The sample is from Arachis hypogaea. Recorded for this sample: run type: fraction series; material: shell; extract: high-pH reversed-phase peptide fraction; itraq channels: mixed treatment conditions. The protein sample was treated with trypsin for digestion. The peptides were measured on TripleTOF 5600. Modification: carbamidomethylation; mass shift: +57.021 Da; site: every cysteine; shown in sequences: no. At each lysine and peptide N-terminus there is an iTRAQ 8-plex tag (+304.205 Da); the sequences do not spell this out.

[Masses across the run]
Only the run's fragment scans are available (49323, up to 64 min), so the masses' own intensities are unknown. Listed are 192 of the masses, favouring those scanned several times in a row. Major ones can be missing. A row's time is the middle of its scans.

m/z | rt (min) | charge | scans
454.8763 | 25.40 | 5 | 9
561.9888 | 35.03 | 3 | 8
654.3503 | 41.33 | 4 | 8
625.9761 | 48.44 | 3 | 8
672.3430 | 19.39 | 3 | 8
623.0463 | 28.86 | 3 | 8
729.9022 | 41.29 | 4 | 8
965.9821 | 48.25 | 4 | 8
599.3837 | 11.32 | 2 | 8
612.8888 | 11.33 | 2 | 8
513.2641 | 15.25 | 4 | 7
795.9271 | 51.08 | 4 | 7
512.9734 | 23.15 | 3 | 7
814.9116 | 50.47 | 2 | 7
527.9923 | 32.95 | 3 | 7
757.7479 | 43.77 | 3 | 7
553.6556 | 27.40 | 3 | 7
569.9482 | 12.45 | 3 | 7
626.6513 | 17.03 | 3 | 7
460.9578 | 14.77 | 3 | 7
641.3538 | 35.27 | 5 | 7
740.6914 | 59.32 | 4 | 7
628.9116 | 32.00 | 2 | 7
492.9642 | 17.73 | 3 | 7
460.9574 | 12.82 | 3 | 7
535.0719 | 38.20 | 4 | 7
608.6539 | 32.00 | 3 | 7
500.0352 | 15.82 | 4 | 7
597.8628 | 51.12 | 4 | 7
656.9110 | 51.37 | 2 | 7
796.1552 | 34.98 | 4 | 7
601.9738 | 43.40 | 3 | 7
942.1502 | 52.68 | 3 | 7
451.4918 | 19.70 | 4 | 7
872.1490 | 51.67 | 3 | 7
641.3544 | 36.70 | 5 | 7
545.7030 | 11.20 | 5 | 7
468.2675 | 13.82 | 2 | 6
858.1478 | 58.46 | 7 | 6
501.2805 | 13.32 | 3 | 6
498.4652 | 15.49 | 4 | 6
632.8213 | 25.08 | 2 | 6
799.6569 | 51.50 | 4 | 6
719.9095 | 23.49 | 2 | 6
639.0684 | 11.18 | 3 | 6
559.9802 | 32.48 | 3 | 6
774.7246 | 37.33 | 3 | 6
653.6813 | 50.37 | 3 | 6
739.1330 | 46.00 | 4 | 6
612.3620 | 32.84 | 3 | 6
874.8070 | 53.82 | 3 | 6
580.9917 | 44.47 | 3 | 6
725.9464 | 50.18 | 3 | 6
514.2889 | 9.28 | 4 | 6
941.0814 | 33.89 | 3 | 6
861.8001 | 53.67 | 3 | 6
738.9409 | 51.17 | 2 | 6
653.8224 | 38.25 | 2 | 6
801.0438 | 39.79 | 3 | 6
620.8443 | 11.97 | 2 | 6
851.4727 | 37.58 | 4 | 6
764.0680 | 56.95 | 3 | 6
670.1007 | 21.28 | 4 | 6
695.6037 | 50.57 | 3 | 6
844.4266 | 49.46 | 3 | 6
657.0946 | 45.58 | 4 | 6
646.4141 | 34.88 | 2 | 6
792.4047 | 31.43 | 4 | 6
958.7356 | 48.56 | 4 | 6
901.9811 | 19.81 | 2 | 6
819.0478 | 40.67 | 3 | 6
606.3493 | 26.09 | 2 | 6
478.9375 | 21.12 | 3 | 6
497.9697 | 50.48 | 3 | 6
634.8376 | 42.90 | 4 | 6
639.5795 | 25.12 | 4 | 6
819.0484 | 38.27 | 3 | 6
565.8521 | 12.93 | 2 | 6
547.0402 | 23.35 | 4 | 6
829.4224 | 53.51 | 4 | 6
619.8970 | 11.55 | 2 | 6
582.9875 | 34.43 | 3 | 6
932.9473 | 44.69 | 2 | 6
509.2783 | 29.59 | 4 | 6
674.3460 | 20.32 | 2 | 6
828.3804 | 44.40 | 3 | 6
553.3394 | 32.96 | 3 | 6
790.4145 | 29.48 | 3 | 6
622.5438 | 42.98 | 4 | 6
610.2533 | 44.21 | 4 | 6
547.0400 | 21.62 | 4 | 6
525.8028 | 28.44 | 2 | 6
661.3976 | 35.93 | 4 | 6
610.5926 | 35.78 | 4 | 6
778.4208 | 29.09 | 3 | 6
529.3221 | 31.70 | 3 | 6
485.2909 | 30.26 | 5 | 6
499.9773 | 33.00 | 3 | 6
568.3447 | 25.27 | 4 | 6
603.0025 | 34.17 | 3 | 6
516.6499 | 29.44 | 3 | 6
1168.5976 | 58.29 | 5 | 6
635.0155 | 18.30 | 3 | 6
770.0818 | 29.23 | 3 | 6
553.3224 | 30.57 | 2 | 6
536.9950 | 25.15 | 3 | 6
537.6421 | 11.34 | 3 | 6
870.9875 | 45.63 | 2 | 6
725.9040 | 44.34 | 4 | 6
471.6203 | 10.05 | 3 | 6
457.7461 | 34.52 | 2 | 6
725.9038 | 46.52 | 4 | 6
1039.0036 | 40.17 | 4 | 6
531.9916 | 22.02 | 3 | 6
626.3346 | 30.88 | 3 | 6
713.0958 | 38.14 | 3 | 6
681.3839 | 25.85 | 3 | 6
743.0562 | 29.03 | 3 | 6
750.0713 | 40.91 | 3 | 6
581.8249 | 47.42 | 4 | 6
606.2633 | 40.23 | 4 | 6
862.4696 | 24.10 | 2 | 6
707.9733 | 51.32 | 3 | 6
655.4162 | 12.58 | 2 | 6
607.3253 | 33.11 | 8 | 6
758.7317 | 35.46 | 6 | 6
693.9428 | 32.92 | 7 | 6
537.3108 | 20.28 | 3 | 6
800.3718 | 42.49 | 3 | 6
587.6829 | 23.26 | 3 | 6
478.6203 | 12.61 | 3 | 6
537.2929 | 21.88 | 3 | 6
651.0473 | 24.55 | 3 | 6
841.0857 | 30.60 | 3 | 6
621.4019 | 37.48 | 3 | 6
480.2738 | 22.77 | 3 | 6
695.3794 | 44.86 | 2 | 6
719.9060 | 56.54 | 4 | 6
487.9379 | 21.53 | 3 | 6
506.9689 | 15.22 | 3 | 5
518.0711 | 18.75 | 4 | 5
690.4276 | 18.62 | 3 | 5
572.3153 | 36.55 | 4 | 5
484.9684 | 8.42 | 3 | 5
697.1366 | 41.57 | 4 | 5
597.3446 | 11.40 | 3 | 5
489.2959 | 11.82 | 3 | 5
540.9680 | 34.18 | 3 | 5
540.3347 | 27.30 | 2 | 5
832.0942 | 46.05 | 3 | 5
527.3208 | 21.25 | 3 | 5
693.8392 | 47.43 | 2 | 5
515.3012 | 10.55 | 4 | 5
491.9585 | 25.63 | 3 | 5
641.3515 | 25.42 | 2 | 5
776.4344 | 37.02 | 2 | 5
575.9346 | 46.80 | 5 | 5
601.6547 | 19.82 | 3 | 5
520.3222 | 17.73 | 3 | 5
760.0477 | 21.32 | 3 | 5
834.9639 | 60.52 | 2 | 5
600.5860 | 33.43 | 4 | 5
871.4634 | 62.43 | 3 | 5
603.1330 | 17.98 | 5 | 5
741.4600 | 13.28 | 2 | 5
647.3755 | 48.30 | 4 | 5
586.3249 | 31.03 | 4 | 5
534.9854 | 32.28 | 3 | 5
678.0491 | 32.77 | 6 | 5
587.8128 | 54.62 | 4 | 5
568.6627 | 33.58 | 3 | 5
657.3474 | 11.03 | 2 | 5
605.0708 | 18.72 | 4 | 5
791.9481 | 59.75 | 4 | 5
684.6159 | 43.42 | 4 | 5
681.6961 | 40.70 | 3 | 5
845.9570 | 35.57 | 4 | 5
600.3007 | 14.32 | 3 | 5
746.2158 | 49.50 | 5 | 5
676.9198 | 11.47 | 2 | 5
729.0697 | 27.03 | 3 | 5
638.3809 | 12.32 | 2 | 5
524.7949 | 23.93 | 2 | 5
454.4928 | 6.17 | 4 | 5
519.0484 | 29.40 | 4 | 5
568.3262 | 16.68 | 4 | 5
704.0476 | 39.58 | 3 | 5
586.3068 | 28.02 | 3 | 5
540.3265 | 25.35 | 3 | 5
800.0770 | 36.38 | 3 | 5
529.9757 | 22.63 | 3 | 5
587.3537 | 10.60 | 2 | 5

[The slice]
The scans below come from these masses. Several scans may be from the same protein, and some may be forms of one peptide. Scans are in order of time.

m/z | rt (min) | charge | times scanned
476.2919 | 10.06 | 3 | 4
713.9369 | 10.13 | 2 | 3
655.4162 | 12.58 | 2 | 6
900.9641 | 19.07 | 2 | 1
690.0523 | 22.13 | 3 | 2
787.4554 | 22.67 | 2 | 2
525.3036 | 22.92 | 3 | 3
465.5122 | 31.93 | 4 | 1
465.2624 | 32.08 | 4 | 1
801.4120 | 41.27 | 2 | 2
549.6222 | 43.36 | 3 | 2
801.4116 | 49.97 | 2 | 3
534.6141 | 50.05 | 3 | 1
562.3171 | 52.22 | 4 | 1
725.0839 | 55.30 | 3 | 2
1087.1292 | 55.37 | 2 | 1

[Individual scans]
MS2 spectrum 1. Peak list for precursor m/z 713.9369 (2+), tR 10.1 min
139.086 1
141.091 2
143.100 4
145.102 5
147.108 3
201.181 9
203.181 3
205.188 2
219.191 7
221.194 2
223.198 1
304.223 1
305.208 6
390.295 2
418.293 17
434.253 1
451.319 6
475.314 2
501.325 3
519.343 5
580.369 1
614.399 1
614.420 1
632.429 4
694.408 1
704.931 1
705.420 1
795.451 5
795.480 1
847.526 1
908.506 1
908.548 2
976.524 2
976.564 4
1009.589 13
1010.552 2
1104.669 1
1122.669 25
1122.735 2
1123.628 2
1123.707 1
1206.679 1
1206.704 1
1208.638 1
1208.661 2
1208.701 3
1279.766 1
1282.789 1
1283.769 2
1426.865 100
Rank 1: ITITNEK
Probability: 0.99
From: Luminal-binding protein (Ahy_B03g064609, A0A444ZZY1)
Peak identities: 451.319 is y1+ | 580.369 is y2+ | 694.408 is y3+ | 795.451 is y4+ | 908.548 is y5+ | 1009.589 is y6+ | 418.293 is b1+ | 519.343 is b2+ | 632.429 is b3+ | 847.526 is b5+ | 976.564 is b6+ | 501.325 is b2-H2O+ | 614.420 is b3-H2O+ | 390.295 is a1+ | 704.931 is precursor-H2O++ | 705.420 is precursor-NH3++

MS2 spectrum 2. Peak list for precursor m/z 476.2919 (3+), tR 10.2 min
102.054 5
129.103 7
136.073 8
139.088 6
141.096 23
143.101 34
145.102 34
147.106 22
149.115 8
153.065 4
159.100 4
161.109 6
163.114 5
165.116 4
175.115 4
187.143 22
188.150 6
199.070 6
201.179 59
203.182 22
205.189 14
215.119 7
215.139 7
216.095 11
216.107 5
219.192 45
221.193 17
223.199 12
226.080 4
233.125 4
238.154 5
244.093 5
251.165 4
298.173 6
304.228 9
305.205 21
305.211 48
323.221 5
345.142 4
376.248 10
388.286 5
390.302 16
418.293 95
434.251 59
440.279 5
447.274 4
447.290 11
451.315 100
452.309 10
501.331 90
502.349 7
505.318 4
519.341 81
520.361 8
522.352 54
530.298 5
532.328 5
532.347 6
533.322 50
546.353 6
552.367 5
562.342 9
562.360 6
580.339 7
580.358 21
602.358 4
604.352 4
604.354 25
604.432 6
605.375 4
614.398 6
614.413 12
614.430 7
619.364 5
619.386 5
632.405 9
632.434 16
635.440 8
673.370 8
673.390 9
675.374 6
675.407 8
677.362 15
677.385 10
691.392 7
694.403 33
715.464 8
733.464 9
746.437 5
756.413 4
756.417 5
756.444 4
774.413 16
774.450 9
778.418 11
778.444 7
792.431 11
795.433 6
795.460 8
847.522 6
The same neutral mass as scan 1, at another charge and at about the same time. Recurring here: scan 1's b1+, b2+, b3+, b5+, y1+, y2+, y3+ and y4+.
Rank 1: ITITNEK
Probability: 0.99
From: Luminal-binding protein (Ahy_B03g064609, A0A444ZZY1)
Peak identities: 451.315 is y1+ | 580.358 is y2+ | 694.403 is y3+ | 795.460 is y4+ | 418.293 is b1+ | 519.341 is b2+ | 632.434 is b3+ | 733.464 is b4+ | 847.522 is b5+ | 562.342 is y2-H2O+ | 677.385 is y3-NH3+ | 778.418 is y4-NH3+ | 501.331 is b2-H2O+ | 614.413 is b3-H2O+ | 715.464 is b4-H2O+ | 390.302 is a1+ | 604.432 is a3+ | 102.054 is imm. E | 305.211 is whole tag

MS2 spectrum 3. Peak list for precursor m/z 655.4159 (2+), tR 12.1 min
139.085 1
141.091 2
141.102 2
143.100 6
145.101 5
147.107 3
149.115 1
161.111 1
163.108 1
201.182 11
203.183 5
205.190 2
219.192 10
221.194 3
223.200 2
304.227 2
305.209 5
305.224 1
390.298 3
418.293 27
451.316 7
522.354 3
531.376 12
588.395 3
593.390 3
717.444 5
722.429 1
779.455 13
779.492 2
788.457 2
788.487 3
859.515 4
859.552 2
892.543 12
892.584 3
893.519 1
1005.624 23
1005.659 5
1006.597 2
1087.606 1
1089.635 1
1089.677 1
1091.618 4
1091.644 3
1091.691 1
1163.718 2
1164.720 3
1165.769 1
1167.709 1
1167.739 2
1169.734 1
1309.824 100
Rank 1: LIGEAAK
Probability: 0.99
From: Luminal-binding protein (Ahy_B03g064609, A0A444ZZY1)
Peak identities: 451.316 is y1+ | 522.354 is y2+ | 593.390 is y3+ | 722.429 is y4+ | 779.455 is y5+ | 892.543 is y6+ | 418.293 is b1+ | 531.376 is b2+ | 588.395 is b3+ | 717.444 is b4+ | 788.487 is b5+ | 859.515 is b6+ | 390.298 is a1+ | 1309.824 is precursor+ | 305.209 is whole tag

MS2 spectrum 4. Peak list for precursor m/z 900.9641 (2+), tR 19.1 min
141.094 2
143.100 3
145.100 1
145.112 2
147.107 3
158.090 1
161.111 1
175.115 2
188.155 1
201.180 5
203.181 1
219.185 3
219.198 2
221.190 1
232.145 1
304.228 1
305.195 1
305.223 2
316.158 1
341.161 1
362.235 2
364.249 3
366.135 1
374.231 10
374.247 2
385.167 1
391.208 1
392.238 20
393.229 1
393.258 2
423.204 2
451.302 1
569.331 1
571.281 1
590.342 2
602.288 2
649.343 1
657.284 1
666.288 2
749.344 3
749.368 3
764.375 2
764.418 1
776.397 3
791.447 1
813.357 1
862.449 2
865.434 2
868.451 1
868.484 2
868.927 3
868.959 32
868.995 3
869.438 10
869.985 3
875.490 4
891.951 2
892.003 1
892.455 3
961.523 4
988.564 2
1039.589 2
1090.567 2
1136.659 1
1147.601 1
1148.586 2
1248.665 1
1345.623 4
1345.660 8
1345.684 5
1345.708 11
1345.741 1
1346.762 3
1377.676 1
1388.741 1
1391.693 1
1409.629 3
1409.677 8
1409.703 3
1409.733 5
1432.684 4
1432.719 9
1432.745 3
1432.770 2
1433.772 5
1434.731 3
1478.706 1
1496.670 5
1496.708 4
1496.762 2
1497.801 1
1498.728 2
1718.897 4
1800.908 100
Rank 1: SPTGEVIFGGETM(+15.99)R
Probability: 0.90
From: Photosystem II D2 protein (DS421_19g655850, A0A6B9V8M8)
Peak identities: 423.204 is y3+ | 666.288 is y6+ | 813.357 is y7+ | 1409.677 is y13+ | 392.238 is b1+ | 590.342 is b3+ | 776.397 is b5+ | 875.490 is b6+ | 988.564 is b7+ | 158.090 is y1-NH3+ | 602.288 is y6-CH4SO+ | 862.449 is y8-CH4SO+ | 1345.684 is y13-CH4SO+ | 364.249 is a1+ | 868.959 is precursor-CH4SO++ | 891.951 is precursor-H2O++ | 892.455 is precursor-NH3++ | 1800.908 is precursor+

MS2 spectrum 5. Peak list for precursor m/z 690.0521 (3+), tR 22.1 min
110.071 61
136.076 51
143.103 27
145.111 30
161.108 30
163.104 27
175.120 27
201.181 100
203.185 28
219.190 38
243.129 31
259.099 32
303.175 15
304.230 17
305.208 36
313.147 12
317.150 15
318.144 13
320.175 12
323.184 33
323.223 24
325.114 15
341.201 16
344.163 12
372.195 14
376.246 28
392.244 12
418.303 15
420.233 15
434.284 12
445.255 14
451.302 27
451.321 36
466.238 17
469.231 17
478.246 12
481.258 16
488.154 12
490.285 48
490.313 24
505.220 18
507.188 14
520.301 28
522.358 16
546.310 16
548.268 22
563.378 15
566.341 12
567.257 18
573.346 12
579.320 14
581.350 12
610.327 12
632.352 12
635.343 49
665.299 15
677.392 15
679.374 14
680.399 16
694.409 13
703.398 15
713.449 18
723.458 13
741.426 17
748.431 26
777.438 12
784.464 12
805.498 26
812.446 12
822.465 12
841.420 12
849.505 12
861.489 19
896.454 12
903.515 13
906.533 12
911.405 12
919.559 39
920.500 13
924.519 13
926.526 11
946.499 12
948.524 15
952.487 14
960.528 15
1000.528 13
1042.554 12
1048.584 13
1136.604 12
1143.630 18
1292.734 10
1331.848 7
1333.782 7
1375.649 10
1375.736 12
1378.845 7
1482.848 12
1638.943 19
Rank 1: ANPPQLHSNLLYIQR
Probability: 0.99
From: VPS9 domain-containing protein (Ahy_A07g033611, A0A445C9P4)
Peak identities: 175.120 is y1+ | 303.175 is y2+ | 579.320 is y4+ | 805.498 is y6+ | 1143.630 is y9+ | 741.426 is y12++ | 376.246 is b1+ | 490.285 is b2+ | 812.446 is b5+ | 632.352 is b9++ | 784.464 is a5+ | 110.071 is imm. H | 136.076 is imm. Y

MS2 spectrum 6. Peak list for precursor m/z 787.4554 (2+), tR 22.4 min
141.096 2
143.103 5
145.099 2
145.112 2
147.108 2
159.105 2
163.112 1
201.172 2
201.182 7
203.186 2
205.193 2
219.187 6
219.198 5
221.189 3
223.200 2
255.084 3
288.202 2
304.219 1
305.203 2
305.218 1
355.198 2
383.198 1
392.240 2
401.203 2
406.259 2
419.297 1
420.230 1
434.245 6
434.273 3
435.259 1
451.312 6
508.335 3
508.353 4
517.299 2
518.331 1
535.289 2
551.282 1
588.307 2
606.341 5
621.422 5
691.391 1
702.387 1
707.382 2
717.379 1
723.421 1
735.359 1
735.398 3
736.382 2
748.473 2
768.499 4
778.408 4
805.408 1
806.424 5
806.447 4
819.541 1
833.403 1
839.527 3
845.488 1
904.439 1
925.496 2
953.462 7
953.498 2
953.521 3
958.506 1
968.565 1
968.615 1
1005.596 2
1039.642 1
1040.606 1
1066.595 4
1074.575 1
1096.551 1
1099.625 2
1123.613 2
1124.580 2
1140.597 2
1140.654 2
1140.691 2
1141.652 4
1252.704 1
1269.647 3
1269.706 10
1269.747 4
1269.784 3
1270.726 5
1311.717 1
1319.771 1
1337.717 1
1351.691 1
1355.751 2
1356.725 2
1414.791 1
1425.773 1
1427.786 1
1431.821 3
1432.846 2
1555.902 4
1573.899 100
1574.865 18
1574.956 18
Rank 1: ETAEAFLGK
Probability: 0.90
From: Luminal-binding protein (Ahy_B03g064609, A0A444ZZY1)
Peak identities: 451.312 is y1+ | 508.335 is y2+ | 621.422 is y3+ | 768.499 is y4+ | 839.527 is y5+ | 968.565 is y6+ | 1140.654 is y8+ | 606.341 is b3+ | 806.424 is b5+ | 953.498 is b6+ | 1123.613 is b8+ | 517.299 is b2-H2O+ | 717.379 is b4-H2O+ | 406.259 is a1+ | 925.496 is a6+ | 1573.899 is precursor+

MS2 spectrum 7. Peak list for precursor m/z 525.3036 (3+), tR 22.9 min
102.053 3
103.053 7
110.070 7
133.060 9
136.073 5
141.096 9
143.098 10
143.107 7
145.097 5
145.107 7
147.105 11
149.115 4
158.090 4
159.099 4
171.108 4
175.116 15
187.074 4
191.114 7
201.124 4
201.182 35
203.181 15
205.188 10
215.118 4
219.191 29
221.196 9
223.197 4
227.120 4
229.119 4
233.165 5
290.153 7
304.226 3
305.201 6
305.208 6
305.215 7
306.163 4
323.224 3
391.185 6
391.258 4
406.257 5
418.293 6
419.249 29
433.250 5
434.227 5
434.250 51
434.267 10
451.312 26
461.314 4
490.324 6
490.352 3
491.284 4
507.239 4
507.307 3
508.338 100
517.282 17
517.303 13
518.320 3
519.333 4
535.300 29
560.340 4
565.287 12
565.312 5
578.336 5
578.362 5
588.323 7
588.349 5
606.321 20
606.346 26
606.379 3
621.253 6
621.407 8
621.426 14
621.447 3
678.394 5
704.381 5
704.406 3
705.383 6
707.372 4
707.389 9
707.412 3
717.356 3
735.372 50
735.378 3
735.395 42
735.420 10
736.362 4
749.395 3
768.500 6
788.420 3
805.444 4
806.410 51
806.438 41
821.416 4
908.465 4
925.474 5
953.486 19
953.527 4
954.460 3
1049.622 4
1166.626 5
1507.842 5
Same neutral mass as scan 6, in a different charge state. The peaks in common include scan 6's b3+, b5+, b6+, y1+, y2+, y3+ and y4+.
Rank 1: ETAEAFLGK
Probability: 0.99
From: Luminal-binding protein (Ahy_B03g064609, A0A444ZZY1)
Peak identities: 451.312 is y1+ | 508.338 is y2+ | 621.426 is y3+ | 768.500 is y4+ | 434.250 is b1+ | 535.300 is b2+ | 606.346 is b3+ | 735.378 is b4+ | 806.410 is b5+ | 953.486 is b6+ | 490.324 is y2-H2O+ | 517.282 is b2-H2O+ | 588.323 is b3-H2O+ | 788.420 is b5-H2O+ | 406.257 is a1+ | 507.307 is a2+ | 578.336 is a3+ | 707.389 is a4+ | 305.208 is whole tag

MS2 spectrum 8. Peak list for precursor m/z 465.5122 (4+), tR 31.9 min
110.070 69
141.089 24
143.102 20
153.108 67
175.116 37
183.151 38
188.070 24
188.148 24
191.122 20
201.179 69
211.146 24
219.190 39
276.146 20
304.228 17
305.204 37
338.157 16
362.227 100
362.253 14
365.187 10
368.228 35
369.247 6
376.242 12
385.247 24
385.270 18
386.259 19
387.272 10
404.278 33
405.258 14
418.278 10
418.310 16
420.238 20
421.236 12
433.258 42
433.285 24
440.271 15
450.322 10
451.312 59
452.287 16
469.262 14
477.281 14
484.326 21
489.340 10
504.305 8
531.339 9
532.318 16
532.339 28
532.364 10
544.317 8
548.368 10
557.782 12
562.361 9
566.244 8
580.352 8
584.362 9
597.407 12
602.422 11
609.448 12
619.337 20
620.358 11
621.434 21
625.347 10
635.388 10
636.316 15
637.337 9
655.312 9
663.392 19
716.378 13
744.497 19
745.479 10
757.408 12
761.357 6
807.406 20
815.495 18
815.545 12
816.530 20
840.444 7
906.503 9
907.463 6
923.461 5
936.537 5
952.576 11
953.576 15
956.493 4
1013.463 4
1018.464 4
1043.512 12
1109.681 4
Rank 1: GAADMGVHAFIVPIR picked at isotope +1
Probability: 0.99
From: Acyl-coenzyme A oxidase (Ahy_A03g011890, A0A445DS12)
Peak identities: 175.116 is y1+ | 484.326 is y4+ | 597.407 is y5+ | 952.576 is y8+ | 620.358 is y11++ | 362.227 is b1+ | 504.305 is b3+ | 619.337 is b4+ | 807.406 is b6+ | 1043.512 is b8+ | 557.782 is b9++ | 368.228 is y3-NH3+ | 110.070 is imm. H | 953.576 is y8+ isotope

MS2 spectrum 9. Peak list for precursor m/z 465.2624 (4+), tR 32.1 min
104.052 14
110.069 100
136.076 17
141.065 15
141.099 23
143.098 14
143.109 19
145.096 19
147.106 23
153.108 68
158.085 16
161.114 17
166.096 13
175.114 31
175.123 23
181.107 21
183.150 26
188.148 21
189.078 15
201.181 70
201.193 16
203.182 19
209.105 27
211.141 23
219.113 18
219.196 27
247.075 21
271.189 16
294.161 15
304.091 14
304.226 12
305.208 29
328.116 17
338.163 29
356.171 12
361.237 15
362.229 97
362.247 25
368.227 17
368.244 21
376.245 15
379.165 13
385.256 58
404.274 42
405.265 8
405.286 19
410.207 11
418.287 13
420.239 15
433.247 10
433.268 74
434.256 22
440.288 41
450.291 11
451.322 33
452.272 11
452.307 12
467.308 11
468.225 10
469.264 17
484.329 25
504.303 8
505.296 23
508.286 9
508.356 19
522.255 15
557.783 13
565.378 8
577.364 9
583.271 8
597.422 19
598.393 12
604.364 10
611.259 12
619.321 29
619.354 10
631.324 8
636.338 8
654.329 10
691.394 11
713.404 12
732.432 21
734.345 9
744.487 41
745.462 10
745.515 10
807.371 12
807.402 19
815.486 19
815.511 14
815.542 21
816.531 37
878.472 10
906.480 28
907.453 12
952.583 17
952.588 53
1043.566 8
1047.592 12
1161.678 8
Rank 1: GAADMGVHAFIVPIR
Probability: 0.99
From: Acyl-coenzyme A oxidase (Ahy_A03g011890, A0A445DS12)
Peak identities: 385.256 is y3+ | 484.329 is y4+ | 744.487 is y6+ | 815.511 is y7+ | 952.583 is y8+ | 362.229 is b1+ | 433.268 is b2+ | 504.303 is b3+ | 807.402 is b6+ | 906.480 is b7+ | 557.783 is b9++ | 631.324 is b10++ | 368.227 is y3-NH3+ | 878.472 is a7+ | 356.171 is internal HAF | 104.052 is imm. M | 110.069 is imm. H

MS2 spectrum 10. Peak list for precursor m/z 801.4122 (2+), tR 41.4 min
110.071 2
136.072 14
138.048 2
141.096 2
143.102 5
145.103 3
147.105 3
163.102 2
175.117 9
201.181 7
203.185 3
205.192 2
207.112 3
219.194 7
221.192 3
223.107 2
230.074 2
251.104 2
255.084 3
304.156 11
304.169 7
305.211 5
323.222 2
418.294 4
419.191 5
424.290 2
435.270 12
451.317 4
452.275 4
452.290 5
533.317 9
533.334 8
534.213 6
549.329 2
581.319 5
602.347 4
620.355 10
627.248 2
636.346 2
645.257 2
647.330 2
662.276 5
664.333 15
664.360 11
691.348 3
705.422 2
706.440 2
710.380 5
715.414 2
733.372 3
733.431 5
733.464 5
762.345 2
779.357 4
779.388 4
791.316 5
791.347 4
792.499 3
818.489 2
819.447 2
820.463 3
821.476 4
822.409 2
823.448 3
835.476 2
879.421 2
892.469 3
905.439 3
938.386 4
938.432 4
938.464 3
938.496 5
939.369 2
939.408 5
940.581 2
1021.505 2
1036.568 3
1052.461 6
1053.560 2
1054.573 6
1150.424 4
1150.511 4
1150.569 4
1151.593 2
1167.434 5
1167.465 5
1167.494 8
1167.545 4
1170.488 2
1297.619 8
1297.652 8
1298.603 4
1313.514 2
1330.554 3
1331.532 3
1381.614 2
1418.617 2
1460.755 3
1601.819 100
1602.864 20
Rank 1: FEELN(+0.98)NDLFR
Probability: 0.75
From: Luminal-binding protein (Ahy_B03g064609, A0A444ZZY1), if the peptide is right
Peak identities: 175.117 is y1+ | 435.270 is y3+ | 664.333 is y5+ | 779.357 is y6+ | 892.469 is y7+ | 1021.505 is y8+ | 452.275 is b1+ | 581.319 is b2+ | 710.380 is b3+ | 823.448 is b4+ | 938.464 is b5+ | 1167.545 is b7+ | 762.345 is y6-NH3+ | 1150.511 is b7-NH3+ | 424.290 is a1+ | 305.211 is whole tag

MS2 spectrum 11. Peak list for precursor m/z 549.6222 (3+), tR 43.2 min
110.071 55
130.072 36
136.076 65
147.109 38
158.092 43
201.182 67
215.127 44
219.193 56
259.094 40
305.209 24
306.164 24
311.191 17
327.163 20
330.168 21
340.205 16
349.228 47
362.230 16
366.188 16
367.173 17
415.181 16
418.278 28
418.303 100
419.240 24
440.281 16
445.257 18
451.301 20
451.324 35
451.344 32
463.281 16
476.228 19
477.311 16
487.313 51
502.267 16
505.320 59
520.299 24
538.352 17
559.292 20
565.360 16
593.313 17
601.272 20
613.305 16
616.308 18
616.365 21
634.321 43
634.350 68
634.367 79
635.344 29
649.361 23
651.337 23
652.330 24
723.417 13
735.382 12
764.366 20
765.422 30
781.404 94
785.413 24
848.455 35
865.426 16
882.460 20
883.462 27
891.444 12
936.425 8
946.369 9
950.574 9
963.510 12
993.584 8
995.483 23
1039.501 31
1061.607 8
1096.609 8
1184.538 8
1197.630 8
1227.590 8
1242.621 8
Rank 1: LSEMTFNTIMR
Probability: 0.99
From: Cytochrome P450 (Ahy_Scaffold1g106952, A0A444WTM2)
Peak identities: 306.164 is y2+ | 419.240 is y3+ | 520.299 is y4+ | 634.350 is y5+ | 781.404 is y6+ | 882.460 is y7+ | 418.303 is b1+ | 634.367 is b3+ | 765.422 is b4+ | 158.092 is y1-NH3+ | 865.426 is y7-NH3+ | 995.483 is y8-H2O+ | 616.365 is b3-H2O+ | 848.455 is b5-H2O+

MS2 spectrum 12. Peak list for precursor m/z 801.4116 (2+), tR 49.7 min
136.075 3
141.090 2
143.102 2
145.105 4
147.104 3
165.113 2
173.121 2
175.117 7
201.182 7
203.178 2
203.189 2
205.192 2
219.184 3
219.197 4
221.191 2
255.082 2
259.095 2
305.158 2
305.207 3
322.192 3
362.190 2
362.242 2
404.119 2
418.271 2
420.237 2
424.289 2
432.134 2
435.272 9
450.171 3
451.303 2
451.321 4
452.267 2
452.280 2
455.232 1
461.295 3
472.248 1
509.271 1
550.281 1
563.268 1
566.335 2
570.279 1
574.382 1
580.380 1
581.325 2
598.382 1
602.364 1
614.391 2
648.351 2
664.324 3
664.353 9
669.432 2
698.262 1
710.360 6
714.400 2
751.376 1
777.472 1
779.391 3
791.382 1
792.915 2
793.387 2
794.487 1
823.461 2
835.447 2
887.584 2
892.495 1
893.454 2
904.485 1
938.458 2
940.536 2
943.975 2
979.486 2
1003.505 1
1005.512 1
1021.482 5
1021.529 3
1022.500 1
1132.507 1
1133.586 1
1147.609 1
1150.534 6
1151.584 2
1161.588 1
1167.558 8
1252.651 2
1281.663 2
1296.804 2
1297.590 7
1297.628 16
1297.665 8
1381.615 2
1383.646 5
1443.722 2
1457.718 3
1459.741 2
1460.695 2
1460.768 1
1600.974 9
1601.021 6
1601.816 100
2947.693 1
Rank 1: FEELN(+0.98)NDLFR
Probability: 0.95
Other possibilities: FEELNN(+0.98)DLFR 0.05
From: Luminal-binding protein (Ahy_B03g064609, A0A444ZZY1)
Peak identities for the leading candidate: 175.117 is y1+ | 322.192 is y2+ | 435.272 is y3+ | 664.353 is y5+ | 1021.482 is y8+ | 1150.534 is y9+ | 452.280 is b1+ | 581.325 is b2+ | 710.360 is b3+ | 823.461 is b4+ | 1167.558 is b7+ | 305.158 is y2-NH3+ | 1132.507 is y9-H2O+ | 424.289 is a1+ | 1601.816 is precursor+

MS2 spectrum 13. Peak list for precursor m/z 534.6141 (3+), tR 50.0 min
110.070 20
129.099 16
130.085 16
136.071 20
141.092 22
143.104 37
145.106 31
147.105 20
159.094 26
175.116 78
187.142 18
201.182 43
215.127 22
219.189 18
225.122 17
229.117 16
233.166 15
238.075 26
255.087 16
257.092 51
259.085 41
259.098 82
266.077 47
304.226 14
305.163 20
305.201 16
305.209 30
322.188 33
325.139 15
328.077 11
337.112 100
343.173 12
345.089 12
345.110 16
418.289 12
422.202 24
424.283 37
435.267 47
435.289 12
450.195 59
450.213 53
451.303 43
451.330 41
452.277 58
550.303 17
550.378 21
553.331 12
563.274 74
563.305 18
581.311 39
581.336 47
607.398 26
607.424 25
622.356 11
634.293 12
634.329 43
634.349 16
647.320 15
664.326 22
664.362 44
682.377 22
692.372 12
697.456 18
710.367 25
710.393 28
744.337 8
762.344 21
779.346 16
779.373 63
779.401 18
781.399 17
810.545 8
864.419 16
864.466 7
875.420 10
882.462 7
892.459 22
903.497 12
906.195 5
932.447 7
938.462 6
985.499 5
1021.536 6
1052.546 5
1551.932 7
Same neutral mass as scan 12, in a different charge state and at about the same time. Shared peaks include scan 12's b1+, b3+, y1+, y2+ and y3+.
Rank 1: FEELN(+0.98)NDLFR
Probability: 0.60
Other possibilities: FEELNN(+0.98)DLFR 0.35
From: Luminal-binding protein (Ahy_B03g064609, A0A444ZZY1)
Peak identities for the leading candidate: 175.116 is y1+ | 322.188 is y2+ | 435.267 is y3+ | 550.303 is y4+ | 779.373 is y6+ | 892.459 is y7+ | 452.277 is b1+ | 710.367 is b3+ | 938.462 is b5+ | 305.163 is y2-NH3+ | 647.320 is y5-NH3+ | 762.344 is y6-NH3+ | 875.420 is y7-NH3+ | 563.305 is b2-H2O+ | 424.283 is a1+ | 553.331 is a2+ | 682.377 is a3+

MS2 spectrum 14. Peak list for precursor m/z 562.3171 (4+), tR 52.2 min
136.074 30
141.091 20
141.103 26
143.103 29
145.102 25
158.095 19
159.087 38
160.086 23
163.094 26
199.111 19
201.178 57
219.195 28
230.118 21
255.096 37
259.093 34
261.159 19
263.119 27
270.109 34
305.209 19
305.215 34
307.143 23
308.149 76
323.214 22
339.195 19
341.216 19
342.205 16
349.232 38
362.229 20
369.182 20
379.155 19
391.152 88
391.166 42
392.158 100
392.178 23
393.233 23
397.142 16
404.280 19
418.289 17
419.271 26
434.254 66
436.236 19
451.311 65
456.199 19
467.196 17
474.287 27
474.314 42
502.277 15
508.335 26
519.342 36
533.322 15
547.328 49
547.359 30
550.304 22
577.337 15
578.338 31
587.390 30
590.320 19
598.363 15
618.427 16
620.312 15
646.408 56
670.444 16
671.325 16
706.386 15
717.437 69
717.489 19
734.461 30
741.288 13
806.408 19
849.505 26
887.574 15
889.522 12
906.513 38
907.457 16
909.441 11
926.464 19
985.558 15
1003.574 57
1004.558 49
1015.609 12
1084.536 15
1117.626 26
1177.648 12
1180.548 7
Rank 1: ELVALGGANNPGDFISVLR
Probability: 0.90
From: Cytochrome P450 (Ahy_Scaffold1g106952, A0A444WTM2)
Peak identities: 587.390 is y5+ | 734.461 is y6+ | 906.513 is y8+ | 1003.574 is y9+ | 502.277 is y9++ | 434.254 is b1+ | 646.408 is b3+ | 717.437 is b4+ | 1015.609 is b8+ | 158.095 is y1-NH3+ | 985.558 is y9-H2O+ | 550.304 is y10-H2O++ | 519.342 is a2+ | 305.215 is whole tag

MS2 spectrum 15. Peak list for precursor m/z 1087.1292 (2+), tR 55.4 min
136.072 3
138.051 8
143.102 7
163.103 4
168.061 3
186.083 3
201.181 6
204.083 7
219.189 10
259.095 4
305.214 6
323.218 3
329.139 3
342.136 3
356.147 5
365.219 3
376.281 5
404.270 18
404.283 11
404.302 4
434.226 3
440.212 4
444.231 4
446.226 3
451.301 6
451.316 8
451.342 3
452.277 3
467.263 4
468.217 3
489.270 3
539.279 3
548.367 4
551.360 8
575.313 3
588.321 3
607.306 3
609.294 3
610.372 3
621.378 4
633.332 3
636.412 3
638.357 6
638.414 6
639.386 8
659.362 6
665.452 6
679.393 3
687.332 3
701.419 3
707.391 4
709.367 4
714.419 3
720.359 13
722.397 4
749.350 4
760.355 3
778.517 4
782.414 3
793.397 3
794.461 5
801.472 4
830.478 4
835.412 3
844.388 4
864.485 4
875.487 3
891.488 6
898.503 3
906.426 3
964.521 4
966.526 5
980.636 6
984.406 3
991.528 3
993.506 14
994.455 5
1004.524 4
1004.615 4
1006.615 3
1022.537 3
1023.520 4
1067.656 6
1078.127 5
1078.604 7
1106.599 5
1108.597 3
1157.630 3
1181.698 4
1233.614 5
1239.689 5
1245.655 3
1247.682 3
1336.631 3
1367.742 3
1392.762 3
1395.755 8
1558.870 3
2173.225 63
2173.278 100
Rank 1: VFSPEEISAMILTK
Probability: 0.90
From: a variant or close relative of Luminal-binding protein (Ahy_B03g064609, A0A444ZZY1)
Peak identities: 451.316 is y1+ | 665.452 is y3+ | 1067.656 is y7+ | 404.283 is b1+ | 551.360 is b2+ | 864.485 is b5+ | 993.506 is b6+ | 1106.599 is b7+ | 376.281 is a1+ | 1078.127 is precursor-H2O++ | 1078.604 is precursor-NH3++ | 305.214 is whole tag

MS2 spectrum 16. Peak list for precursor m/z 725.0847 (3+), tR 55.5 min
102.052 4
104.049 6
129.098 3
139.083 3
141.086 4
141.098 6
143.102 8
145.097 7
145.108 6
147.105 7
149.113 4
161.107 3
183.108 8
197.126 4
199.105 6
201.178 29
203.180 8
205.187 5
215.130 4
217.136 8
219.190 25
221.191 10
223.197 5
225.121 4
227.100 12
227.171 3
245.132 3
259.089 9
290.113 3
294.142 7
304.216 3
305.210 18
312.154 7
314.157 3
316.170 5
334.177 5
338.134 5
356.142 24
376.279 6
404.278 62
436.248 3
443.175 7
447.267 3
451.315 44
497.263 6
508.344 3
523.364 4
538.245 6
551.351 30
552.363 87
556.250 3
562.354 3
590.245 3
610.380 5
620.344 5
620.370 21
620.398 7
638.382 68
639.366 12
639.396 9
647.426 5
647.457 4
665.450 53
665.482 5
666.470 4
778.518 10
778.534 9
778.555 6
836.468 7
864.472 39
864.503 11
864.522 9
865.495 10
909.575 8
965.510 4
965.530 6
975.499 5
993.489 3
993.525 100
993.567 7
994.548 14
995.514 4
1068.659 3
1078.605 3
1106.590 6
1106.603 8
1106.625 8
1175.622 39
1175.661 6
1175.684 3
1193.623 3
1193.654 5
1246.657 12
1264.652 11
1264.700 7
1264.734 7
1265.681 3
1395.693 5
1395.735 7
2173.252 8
Same neutral mass as scan 15, at another charge and at about the same time. The peaks in common include scan 15's b1+, b2+, b5+, b6+, b7+, y1+ and y3+.
Rank 1: VFSPEEISAMILTK
Probability: 0.99
From: a variant or close relative of Luminal-binding protein (Ahy_B03g064609, A0A444ZZY1)
Peak identities: 451.315 is y1+ | 552.363 is y2+ | 665.450 is y3+ | 778.534 is y4+ | 909.575 is y5+ | 404.278 is b1+ | 551.351 is b2+ | 638.382 is b3+ | 864.472 is b5+ | 993.525 is b6+ | 1106.603 is b7+ | 1193.623 is b8+ | 1264.652 is b9+ | 1395.693 is b10+ | 620.370 is b3-H2O+ | 975.499 is b6-H2O+ | 1175.622 is b8-H2O+ | 1246.657 is b9-H2O+ | 376.279 is a1+ | 523.364 is a2+ | 610.380 is a3+ | 1078.605 is a7+ | 217.136 is internal MI-CO | 227.100 is internal PE | 245.132 is internal MI | 259.089 is internal EE | 316.170 is internal AMI | 338.134 is internal PEE-H2O | 356.142 is internal PEE | 443.175 is internal SPEE | 305.210 is whole tag

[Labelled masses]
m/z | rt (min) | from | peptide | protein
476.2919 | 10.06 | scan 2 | ITITNEK | Luminal-binding protein (A0A444ZZY1)
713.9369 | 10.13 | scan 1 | ITITNEK | Luminal-binding protein (A0A444ZZY1)
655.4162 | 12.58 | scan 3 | LIGEAAK | Luminal-binding protein (A0A444ZZY1)
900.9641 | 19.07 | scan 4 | SPTGEVIFGGETM(+15.99)R | Photosystem II D2 protein (A0A6B9V8M8)
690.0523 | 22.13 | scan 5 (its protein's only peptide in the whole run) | ANPPQLHSNLLYIQR | VPS9 domain-containing protein (A0A445C9P4) (rests on one peptide)
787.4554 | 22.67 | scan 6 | ETAEAFLGK | Luminal-binding protein (A0A444ZZY1)
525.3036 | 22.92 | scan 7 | ETAEAFLGK | Luminal-binding protein (A0A444ZZY1)
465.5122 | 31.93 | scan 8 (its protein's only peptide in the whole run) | GAADMGVHAFIVPIR picked at isotope +1 | Acyl-coenzyme A oxidase (A0A445DS12) (rests on one peptide)
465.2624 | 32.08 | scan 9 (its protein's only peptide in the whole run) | GAADMGVHAFIVPIR | Acyl-coenzyme A oxidase (A0A445DS12) (rests on one peptide)
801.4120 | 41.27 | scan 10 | FEELN(+0.98)NDLFR (uncertain) | Luminal-binding protein (A0A444ZZY1), if the peptide is right
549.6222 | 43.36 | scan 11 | LSEMTFNTIMR | Cytochrome P450 (A0A444WTM2)
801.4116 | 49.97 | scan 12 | FEELN(+0.98)NDLFR (site uncertain) | Luminal-binding protein (A0A444ZZY1)
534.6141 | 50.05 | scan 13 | FEELN(+0.98)NDLFR (site uncertain) | Luminal-binding protein (A0A444ZZY1)
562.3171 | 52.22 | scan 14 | ELVALGGANNPGDFISVLR | Cytochrome P450 (A0A444WTM2)
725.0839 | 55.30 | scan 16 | VFSPEEISAMILTK | a variant or close relative of Luminal-binding protein (A0A444ZZY1)
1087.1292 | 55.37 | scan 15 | VFSPEEISAMILTK | a variant or close relative of Luminal-binding protein (A0A444ZZY1)

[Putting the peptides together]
- Scans 1, 2, 3, 6, 7, 12, 13, 15 and 16: 5 peptides of Luminal-binding protein (Ahy_B03g064609, A0A444ZZY1) or of its close relatives. Scan 10 may belong here too.
- Scans 11 and 14: 2 peptides of Cytochrome P450 (Ahy_Scaffold1g106952, A0A444WTM2). These scans cover residues 174-184 and 213-231 of its 845 residues.